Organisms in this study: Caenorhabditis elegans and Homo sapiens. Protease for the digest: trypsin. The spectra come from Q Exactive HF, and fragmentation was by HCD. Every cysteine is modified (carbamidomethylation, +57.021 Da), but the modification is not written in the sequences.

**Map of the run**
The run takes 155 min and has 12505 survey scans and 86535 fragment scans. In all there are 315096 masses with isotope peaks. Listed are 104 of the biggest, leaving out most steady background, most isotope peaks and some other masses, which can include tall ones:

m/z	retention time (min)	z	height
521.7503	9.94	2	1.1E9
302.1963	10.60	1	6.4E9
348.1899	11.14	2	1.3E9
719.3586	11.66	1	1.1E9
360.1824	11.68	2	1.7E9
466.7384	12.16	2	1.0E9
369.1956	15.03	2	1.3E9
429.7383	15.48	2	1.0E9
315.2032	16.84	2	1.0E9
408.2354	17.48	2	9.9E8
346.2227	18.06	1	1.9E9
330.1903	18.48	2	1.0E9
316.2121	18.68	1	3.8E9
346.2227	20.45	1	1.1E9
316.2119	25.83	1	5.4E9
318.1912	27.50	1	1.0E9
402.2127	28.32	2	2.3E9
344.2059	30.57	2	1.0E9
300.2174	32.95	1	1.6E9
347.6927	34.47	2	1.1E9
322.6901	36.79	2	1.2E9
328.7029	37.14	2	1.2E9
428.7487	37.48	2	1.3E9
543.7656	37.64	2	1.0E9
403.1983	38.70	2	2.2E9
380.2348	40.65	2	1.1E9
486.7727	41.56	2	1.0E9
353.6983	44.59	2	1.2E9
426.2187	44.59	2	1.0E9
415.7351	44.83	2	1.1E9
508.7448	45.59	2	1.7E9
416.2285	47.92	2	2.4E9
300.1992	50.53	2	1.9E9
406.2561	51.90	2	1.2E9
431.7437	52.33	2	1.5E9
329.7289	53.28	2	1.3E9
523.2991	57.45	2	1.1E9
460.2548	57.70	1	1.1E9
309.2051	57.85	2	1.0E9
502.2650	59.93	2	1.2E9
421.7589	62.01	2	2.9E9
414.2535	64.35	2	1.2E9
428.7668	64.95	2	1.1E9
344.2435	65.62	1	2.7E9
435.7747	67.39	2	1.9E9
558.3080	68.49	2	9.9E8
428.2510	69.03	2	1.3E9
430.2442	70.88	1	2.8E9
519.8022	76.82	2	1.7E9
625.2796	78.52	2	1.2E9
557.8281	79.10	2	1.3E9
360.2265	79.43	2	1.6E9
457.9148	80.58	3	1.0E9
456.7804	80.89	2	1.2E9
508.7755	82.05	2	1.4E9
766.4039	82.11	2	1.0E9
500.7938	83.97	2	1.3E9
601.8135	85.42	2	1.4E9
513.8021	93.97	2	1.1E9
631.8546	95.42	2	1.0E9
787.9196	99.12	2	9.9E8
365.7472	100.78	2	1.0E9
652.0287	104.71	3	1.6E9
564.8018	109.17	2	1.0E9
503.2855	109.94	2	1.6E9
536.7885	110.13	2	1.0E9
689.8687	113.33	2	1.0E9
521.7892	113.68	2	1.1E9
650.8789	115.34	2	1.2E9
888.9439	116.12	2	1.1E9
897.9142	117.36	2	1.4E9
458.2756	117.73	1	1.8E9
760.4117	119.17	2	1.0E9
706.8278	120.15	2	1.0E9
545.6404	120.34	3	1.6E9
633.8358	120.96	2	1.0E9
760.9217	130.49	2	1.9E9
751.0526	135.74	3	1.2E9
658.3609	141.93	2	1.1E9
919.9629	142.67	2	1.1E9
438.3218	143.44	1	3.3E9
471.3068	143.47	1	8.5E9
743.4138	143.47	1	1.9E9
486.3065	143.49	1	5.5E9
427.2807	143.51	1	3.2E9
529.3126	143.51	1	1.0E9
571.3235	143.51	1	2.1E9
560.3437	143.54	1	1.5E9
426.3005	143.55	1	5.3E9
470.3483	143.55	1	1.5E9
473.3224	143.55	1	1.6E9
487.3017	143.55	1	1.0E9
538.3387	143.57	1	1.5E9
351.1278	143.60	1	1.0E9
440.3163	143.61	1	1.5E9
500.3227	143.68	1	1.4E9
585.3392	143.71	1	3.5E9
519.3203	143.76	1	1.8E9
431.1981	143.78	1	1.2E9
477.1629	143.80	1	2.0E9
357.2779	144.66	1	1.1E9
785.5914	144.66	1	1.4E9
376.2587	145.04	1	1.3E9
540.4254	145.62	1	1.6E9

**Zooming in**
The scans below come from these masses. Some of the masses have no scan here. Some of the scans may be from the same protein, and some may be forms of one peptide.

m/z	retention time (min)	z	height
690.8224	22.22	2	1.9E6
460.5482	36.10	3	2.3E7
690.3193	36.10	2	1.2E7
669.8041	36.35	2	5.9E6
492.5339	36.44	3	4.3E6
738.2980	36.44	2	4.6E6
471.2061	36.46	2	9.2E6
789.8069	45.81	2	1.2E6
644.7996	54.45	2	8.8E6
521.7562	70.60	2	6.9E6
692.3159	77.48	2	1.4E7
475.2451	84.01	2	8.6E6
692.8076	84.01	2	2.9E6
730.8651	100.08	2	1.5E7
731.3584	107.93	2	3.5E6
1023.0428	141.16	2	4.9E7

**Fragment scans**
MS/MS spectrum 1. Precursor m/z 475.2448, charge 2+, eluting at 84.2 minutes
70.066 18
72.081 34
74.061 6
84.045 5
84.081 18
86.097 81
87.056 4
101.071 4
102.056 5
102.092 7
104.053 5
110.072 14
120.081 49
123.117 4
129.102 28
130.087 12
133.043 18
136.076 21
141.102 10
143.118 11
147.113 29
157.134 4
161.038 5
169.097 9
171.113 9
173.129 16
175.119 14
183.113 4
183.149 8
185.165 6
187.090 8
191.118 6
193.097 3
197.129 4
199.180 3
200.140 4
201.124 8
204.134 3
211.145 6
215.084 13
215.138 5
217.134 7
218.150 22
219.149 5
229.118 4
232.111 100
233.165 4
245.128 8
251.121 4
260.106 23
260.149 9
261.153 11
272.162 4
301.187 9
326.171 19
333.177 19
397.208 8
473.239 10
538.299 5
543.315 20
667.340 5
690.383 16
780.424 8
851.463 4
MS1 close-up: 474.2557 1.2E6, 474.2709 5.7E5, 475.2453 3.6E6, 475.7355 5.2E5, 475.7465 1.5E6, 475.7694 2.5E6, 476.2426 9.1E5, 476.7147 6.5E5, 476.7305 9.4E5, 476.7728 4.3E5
Assigned peaks: y1 = 147.113 | y2 = 218.150 | y3 = 333.177 | y5 = 543.315 | y5(2+) = 272.162 | y6 = 690.383 | b2 = 260.106 | y1-H2O = 129.102 | y1-NH3 = 130.087 | y2-H2O = 200.140 | y2-NH3 = 201.124 | a1 = 133.043 | a2 = 232.111 | PI-CO internal = 183.149 | PI internal = 211.145 | FP-CO internal = 217.134 | ID internal = 229.118 | FP internal = 245.128 | PID internal = 326.171 | PIDA internal = 397.208 | FPID internal = 473.239 | imm. P = 70.066 | imm. V = 72.081 | imm. K-NH3 = 84.081 | imm. L/I = 86.097 | imm. F = 120.081
Suggested sequence: CVFPIDAK, 0.99
From: Chitin-binding type-2 domain-containing protein (C39D10.7, Q18529)

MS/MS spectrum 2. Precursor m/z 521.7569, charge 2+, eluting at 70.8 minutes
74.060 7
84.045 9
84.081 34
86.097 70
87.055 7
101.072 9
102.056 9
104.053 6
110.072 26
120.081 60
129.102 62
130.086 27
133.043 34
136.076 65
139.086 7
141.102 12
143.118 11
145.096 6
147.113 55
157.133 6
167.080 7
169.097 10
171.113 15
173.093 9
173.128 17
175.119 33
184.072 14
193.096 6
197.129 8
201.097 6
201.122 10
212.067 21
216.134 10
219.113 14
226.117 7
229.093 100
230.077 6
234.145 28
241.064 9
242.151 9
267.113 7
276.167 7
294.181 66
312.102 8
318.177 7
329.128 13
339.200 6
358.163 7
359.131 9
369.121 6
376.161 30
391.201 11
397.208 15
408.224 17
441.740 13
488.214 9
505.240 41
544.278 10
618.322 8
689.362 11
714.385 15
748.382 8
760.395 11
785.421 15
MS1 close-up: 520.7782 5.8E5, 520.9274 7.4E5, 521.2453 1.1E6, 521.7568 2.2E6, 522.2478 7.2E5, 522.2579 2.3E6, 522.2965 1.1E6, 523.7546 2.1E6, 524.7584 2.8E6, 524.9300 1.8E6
Assigned peaks: y1 = 147.113 | y2 = 234.145 | y3 = 397.208 | y4 = 544.278 | y6 = 714.385 | y7 = 785.421 | y8(2+) = 441.740 | b3 = 329.128 | y1-H2O = 129.102 | y1-NH3 = 130.086 | y2-H2O = 216.134 | a1 = 133.043 | PAG internal = 226.117 | AGL internal = 242.151 | PAGL internal = 339.200 | imm. K-NH3 = 84.081 | imm. L/I = 86.097 | imm. F = 120.081 | imm. Y = 136.076
Suggested sequence: CPAGLFYSK, 0.99
From: Chitin-binding type-2 domain-containing protein (C39D10.7, Q18529)

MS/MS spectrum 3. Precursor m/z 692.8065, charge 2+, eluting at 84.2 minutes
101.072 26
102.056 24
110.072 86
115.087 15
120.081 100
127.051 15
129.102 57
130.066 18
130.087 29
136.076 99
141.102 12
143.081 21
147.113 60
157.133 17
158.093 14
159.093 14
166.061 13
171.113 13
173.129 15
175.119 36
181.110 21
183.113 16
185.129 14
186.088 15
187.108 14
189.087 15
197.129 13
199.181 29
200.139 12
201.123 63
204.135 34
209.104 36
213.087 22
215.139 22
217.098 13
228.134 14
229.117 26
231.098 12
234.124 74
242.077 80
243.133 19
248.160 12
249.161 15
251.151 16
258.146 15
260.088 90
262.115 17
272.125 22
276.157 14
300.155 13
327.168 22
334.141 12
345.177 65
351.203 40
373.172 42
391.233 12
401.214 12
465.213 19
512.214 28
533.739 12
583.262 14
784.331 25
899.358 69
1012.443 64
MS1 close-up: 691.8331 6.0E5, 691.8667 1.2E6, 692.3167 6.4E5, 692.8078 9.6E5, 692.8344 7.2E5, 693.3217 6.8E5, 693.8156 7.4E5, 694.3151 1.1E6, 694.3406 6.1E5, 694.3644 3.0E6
Assigned peaks: y1 = 147.113 | y2 = 204.135 | y3 = 351.203 | y7 = 784.331 | y8 = 899.358 | y9 = 1012.443 | b3 = 260.088 | b4 = 373.172 | y1-H2O = 129.102 | y1-NH3 = 130.087 | y2-NH3 = 187.108 | b2-H2O = 127.051 | b3-H2O = 242.077 | a4 = 345.177 | imm. F = 120.081
Suggested sequence: GSDIIDSN(deam)ACFGK, 0.75
From: Chitin-binding type-2 domain-containing protein (C39D10.7, Q18529), if the peptide is right

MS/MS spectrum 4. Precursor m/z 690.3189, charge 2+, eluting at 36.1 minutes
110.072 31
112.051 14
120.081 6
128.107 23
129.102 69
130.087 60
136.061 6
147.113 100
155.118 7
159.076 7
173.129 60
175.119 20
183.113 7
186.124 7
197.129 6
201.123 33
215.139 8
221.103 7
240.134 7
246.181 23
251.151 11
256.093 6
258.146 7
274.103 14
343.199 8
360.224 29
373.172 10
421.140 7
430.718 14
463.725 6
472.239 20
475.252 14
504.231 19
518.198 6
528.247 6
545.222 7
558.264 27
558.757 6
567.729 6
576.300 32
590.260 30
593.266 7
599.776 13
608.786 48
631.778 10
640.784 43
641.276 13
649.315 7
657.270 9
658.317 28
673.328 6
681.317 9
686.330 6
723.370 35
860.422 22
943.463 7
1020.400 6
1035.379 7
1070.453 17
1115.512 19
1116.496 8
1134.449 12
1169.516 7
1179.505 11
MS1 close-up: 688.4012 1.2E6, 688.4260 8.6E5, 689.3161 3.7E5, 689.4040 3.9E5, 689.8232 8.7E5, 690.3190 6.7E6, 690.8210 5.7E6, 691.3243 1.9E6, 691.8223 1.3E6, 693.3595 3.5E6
Assigned peaks: y1 = 147.113 | y2 = 246.181 | y3 = 360.224 | y4 = 475.252 | y5 = 576.300 | y6 = 723.370 | y7 = 860.422 | y7(2+) = 430.718 | y8(2+) = 504.231 | y10 = 1179.505 | y10(2+) = 590.260 | y11(2+) = 640.784 | b2 = 201.123 | b3 = 258.146 | b4 = 373.172 | b6 = 657.270 | b9 = 1020.400 | b10 = 1134.449 | b10(2+) = 567.729 | y1-H2O = 129.102 | y1-NH3 = 130.087 | y3-NH3 = 343.199 | y8-CH4SO = 943.463 | y8-CH4SO(2+) = 472.239 | y10-CH4SO = 1115.512 | y10-CH4SO(2+) = 558.264 | y11-CH4SO(2+) = 608.786 | y11-H2O(2+) = 631.778 | b2-H2O = 183.113 | b3-H2O = 240.134 | b6-CH4SO = 593.266 | b10-CH4SO = 1070.453 | b11-CH4SO = 1169.516 | a2 = 173.129 | precursor-CH4SO(2+) = 658.317 | precursor-H2O(2+) = 681.317 | TG internal = 159.076 | TGD-H2O internal = 256.093 | TGD internal = 274.103 | TGDM(ox) internal = 421.140 | imm. H = 110.072 | imm. F = 120.081
Suggested sequence: VTGDM(ox)HFTDNVK, 0.99
From: Chitin-binding type-2 domain-containing protein (C39D10.7, Q18529)

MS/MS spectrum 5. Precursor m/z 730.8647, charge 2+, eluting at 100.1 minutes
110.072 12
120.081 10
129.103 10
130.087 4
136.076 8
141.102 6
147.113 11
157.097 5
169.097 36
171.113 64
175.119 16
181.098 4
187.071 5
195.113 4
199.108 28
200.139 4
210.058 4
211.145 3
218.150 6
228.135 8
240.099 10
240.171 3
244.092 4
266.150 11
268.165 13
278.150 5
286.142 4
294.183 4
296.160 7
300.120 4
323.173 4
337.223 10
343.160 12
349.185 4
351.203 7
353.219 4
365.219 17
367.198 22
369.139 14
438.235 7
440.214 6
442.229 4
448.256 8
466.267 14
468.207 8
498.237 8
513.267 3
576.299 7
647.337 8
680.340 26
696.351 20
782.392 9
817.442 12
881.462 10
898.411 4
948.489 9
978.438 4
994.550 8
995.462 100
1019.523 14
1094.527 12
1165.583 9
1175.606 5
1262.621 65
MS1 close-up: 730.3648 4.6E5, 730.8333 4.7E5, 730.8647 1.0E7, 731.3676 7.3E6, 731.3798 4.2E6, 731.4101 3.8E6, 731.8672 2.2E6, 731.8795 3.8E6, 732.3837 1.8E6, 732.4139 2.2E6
Assigned peaks: y1 = 175.119 | y5 = 696.351 | y7 = 898.411 | y8 = 995.462 | y8(2+) = 498.237 | y9 = 1094.527 | y11 = 1262.621 | y12(2+) = 680.340 | b2 = 199.108 | b3 = 296.160 | b4 = 367.198 | b5 = 466.267 | y8-NH3 = 978.438 | b2-H2O = 181.098 | b3-H2O = 278.150 | b4-H2O = 349.185 | b5-H2O = 448.256 | a2 = 171.113 | a3 = 268.165 | PA-CO internal = 141.102 | PA internal = 169.097 | PP internal = 195.113 | PPA internal = 266.150 | PSD internal = 300.120 | PPAV internal = 365.219 | imm. F = 120.081
Suggested sequence: TPPAVPSDFCTIR, 0.99
From: Chitin-binding type-2 domain-containing protein (C39D10.7, Q18529)
Another precursor seems to contribute: ADVGVAMGLAGSDVAK, charge 2, m/z 730.88; its peaks: y1 = 147.113 | b2 = 187.071 | y2 = 218.150 | b3 = 286.142 | b4 = 343.160 | b5 = 442.229 | b6 = 513.267 | y6 = 576.299 | y7 = 647.337 | y9 = 817.442 | y10 = 948.489 | y11 = 1019.523 | y13 = 1175.606

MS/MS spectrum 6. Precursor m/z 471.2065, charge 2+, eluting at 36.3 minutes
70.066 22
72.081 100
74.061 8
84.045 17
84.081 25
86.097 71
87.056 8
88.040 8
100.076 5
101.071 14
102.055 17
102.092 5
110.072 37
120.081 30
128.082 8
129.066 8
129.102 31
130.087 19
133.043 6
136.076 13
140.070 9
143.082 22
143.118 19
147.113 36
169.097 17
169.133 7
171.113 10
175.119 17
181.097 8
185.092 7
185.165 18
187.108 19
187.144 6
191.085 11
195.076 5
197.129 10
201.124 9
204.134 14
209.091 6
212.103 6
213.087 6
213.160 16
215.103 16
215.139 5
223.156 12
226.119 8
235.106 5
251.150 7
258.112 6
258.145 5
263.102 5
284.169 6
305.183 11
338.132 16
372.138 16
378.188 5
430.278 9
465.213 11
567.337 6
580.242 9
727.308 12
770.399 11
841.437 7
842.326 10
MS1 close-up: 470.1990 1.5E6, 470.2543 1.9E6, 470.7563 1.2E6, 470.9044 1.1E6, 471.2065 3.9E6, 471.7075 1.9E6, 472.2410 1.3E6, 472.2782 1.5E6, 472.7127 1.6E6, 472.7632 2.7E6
Assigned peaks: y1 = 147.113 | y2 = 204.134 | y3 = 305.183 | y4 = 465.213 | y5 = 580.242 | y6 = 727.308 | b2 = 215.103 | y1-H2O = 129.102 | y1-NH3 = 130.087 | a2 = 187.108 | imm. V = 72.081 | imm. T = 74.061 | imm. K-NH3 = 84.081 | imm. D = 88.040 | imm. F = 120.081 | imm. C(cam) = 133.043
Suggested sequence: VDFDCTGK, 0.99
From: Chitin-binding type-2 domain-containing protein (C39D10.7, Q18529)

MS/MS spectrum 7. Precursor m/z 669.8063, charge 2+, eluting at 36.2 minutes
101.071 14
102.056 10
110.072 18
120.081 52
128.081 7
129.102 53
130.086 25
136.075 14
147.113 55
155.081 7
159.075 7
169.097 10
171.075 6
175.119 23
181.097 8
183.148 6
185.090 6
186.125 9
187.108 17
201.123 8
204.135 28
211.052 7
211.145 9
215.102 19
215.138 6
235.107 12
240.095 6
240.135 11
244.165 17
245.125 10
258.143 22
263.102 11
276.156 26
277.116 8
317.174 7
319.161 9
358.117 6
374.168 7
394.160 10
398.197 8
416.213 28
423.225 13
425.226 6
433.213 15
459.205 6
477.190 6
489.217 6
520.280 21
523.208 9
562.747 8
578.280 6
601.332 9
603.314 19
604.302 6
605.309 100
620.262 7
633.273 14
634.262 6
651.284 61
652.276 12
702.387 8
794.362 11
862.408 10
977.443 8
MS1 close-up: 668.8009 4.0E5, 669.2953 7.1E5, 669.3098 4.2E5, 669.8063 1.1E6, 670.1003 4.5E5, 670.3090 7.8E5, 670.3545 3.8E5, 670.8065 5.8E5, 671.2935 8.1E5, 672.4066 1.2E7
Against scan 6, this peptide measures about 397.20 Da heavier. Shared peaks include that scan's b2, y1 and y2. Moved by the same mass: that scan's y3 to 702.387 (y7 here), y4 to 862.408 (y8 here), y5 to 977.443 (y9 here).
Assigned peaks: y1 = 147.113 | y2 = 204.135 | y3 = 319.161 | y4 = 416.213 | y6 = 601.332 | y7 = 702.387 | y8 = 862.408 | y9 = 977.443 | y9(2+) = 489.217 | y10(2+) = 562.747 | y11(2+) = 620.262 | b2 = 215.102 | b4 = 477.190 | y1-H2O = 129.102 | y1-NH3 = 130.086 | y2-H2O = 186.125 | a2 = 187.108 | imm. F = 120.081
Suggested sequence: VDFDCTGKPN(deam)GK, 0.99
From: Chitin-binding type-2 domain-containing protein (C39D10.7, Q18529)

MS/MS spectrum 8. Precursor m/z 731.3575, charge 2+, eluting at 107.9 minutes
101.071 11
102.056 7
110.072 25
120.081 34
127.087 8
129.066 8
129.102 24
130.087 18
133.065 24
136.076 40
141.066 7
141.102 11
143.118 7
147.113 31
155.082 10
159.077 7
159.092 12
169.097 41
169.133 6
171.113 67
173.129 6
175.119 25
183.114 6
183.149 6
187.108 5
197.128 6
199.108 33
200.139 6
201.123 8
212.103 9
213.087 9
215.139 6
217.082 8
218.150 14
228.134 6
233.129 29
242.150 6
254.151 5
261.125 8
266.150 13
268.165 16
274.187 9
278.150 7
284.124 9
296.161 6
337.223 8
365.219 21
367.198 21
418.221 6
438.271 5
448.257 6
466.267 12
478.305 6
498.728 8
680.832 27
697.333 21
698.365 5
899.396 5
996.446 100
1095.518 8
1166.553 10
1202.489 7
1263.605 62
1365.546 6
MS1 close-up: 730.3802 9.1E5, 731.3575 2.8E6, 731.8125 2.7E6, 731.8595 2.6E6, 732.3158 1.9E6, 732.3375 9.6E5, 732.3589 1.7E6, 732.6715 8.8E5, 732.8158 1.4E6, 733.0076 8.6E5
Assigned peaks: none
Suggested sequence: unknown

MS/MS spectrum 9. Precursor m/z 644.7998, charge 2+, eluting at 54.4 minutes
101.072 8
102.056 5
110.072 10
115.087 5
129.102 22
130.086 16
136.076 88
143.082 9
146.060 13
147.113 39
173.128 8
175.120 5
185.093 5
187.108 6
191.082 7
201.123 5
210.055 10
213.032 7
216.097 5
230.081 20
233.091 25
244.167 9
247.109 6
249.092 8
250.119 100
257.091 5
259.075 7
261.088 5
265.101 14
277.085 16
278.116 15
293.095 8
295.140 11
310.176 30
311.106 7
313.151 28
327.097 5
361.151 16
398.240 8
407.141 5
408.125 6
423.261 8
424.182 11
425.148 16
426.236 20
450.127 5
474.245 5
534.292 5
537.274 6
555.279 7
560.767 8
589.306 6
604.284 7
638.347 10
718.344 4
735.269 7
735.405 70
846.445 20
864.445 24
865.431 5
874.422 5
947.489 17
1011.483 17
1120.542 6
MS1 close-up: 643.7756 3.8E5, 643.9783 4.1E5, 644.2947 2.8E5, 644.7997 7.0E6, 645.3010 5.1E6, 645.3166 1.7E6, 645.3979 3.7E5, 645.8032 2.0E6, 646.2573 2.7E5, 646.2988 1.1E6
Assigned peaks: y1 = 147.113 | y2 = 310.176 | y3 = 423.261 | y5 = 638.347 | y6 = 735.405 | y7 = 864.445 | y8 = 1011.483 | b2 = 278.116 | b3 = 425.148 | y1-H2O = 129.102 | y1-NH3 = 130.086 | y4-NH3 = 534.292 | y7-H2O = 846.445 | y8-CH4SO = 947.489 | b2-NH3 = 261.088 | b3-CH4SO = 361.151 | b3-H2O = 407.141 | b3-NH3 = 408.125 | a2 = 250.119 | PS internal = 185.093 | SQ internal = 216.097 | M(ox)E-CO internal = 249.092 | M(ox)E-H2O internal = 259.075 | M(ox)E internal = 277.085 | PSQ-H2O internal = 295.140 | YM(ox) internal = 311.106 | PSQ internal = 313.151 | PSQI internal = 426.236 | imm. Q = 101.072 | imm. E = 102.056 | imm. Y = 136.076
Suggested sequence: NYM(ox)EPSQIYK, 0.99
From: Chitin-binding type-2 domain-containing protein (C39D10.7, Q18529)

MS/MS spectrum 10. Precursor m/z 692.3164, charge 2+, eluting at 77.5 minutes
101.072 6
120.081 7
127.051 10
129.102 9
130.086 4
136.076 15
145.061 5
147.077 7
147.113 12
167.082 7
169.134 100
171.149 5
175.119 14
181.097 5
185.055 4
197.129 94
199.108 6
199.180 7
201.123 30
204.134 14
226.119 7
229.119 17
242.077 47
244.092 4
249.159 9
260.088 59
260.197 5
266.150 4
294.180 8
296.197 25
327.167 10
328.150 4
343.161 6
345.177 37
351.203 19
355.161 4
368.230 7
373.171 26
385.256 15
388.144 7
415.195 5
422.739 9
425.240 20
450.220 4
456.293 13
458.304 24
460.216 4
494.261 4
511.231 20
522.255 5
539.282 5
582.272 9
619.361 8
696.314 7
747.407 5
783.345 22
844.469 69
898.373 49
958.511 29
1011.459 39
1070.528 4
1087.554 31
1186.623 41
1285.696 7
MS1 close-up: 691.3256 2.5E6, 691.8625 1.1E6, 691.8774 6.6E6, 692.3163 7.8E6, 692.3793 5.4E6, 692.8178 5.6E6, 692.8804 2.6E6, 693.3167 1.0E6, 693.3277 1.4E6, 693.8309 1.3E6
Assigned peaks: y1 = 147.113 | y2 = 204.134 | y3 = 351.203 | y4 = 511.231 | y5 = 582.272 | y6 = 696.314 | y7 = 783.345 | y8 = 898.373 | y9 = 1011.459 | b2 = 145.061 | b3 = 260.088 | b4 = 373.171 | y1-H2O = 129.102 | y1-NH3 = 130.086 | b2-H2O = 127.051 | b3-H2O = 242.077 | b4-H2O = 355.161 | a4 = 345.177 | DSNA internal = 388.144 | imm. F = 120.081
Suggested sequence: GSDIIDSNACFGK, 0.99
From: Chitin-binding type-2 domain-containing protein (C39D10.7, Q18529)

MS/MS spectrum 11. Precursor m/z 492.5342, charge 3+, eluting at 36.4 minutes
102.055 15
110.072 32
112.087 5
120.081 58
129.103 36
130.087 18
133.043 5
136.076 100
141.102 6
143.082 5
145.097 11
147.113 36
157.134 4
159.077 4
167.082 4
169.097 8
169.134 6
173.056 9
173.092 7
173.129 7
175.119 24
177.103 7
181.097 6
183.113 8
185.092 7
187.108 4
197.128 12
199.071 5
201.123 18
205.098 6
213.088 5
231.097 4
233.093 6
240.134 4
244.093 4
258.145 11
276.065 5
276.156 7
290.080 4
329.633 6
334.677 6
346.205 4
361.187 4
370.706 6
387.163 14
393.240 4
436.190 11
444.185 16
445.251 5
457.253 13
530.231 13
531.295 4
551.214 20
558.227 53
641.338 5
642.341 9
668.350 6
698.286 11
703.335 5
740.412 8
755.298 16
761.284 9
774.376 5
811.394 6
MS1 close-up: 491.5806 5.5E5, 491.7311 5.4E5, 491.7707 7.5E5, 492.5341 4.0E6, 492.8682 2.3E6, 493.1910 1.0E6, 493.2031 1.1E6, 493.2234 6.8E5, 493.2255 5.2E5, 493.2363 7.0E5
Assigned peaks: y1 = 147.113 | y2 = 276.156 | y3 = 436.190 | y4 = 551.214 | y5 = 698.286 | y6 = 755.298 | b3 = 387.163 | b4 = 444.185 | b5 = 558.227 | y1-H2O = 129.103 | y1-NH3 = 130.087 | y2-H2O = 258.145 | b7-NH3 = 761.284 | a5 = 530.231 | DG internal = 173.056 | GF-CO internal = 177.103 | GF internal = 205.098 | DC internal = 276.065 | CE internal = 290.080 | imm. E = 102.055 | imm. R-NH3 = 112.087 | imm. F = 120.081 | imm. C(cam) = 133.043 | imm. Y = 136.076
Suggested sequence: RDDGNYGFDCEK, 0.99
From: Chitin-binding type-2 domain-containing protein (C39D10.7, Q18529)

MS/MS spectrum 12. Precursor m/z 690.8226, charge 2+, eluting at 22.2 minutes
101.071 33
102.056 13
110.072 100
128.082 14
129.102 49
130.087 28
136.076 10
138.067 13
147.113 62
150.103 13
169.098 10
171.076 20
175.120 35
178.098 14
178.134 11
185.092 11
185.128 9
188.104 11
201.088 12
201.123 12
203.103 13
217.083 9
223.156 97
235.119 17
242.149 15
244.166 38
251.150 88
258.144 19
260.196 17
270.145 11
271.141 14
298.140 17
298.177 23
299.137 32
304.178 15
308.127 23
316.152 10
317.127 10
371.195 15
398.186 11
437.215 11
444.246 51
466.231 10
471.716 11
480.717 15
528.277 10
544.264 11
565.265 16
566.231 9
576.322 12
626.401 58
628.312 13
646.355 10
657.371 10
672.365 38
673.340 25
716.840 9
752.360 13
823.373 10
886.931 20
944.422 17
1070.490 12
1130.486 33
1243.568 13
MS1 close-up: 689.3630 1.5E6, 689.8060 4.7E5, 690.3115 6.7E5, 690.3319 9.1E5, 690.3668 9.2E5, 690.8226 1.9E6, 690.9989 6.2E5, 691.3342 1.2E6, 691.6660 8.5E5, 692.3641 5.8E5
Assigned peaks: none
Suggested sequence: none found

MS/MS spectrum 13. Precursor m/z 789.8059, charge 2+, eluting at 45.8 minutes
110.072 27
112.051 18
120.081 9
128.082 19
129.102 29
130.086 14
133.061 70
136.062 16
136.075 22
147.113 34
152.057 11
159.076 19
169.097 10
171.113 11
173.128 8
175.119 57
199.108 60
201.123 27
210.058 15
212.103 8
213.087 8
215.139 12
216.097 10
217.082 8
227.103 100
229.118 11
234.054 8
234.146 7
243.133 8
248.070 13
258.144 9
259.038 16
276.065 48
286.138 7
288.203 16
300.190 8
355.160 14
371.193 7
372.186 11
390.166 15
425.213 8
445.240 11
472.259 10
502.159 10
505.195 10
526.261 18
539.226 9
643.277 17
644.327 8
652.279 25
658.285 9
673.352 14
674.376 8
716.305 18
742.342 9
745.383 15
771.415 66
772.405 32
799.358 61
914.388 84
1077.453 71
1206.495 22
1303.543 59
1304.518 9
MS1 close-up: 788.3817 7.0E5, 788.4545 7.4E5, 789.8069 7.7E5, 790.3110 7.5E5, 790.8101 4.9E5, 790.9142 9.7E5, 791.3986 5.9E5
Assigned peaks: y1 = 175.119 | y3 = 425.213 | y4 = 526.261 | y6 = 742.342 | y7 = 799.358 | y8 = 914.388 | y9 = 1077.453 | y9(2+) = 539.226 | y10 = 1206.495 | y11 = 1303.543 | y11(2+) = 652.279 | b2 = 276.065 | b4 = 502.159 | y11-H2O(2+) = 643.277 | a2 = 248.070 | PEY internal = 390.166 | PEYN(deam) internal = 505.195 | imm. Y = 136.075
Suggested sequence: DCPEYN(deam)GSETSYR, 0.99
From: Chitin-binding type-2 domain-containing protein (C39D10.7, Q18529)

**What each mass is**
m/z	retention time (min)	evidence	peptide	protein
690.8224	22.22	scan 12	not assigned	-
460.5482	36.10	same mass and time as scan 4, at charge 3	VTGDM(ox)HFTDNVK	C39D10.7
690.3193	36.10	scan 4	VTGDM(ox)HFTDNVK	C39D10.7
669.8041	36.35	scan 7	VDFDCTGKPN(deam)GK	C39D10.7
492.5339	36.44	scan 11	RDDGNYGFDCEK	C39D10.7
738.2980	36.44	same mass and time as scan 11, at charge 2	RDDGNYGFDCEK	C39D10.7
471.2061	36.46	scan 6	VDFDCTGK	C39D10.7
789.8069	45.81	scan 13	DCPEYN(deam)GSETSYR	C39D10.7
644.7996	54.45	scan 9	NYM(ox)EPSQIYK	C39D10.7
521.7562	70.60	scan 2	CPAGLFYSK	C39D10.7
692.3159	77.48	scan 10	GSDIIDSNACFGK	C39D10.7
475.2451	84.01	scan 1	CVFPIDAK	C39D10.7
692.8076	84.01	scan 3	GSDIIDSN(deam)ACFGK (uncertain)	C39D10.7, if the peptide is right
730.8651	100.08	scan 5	TPPAVPSDFCTIR	C39D10.7
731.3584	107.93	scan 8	not assigned	-
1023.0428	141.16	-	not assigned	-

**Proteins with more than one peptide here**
- Scans 1, 2, 4, 5, 6, 7, 9, 10, 11 and 13: 10 peptides of Chitin-binding type-2 domain-containing protein (C39D10.7, Q18529). These scans cover residues 191-202, 241-253, 415-426, 471-480, 678-689, 803-811, 932-944, 983-990 and 1001-1013 of its 1171 residues. Scan 3 may belong here too.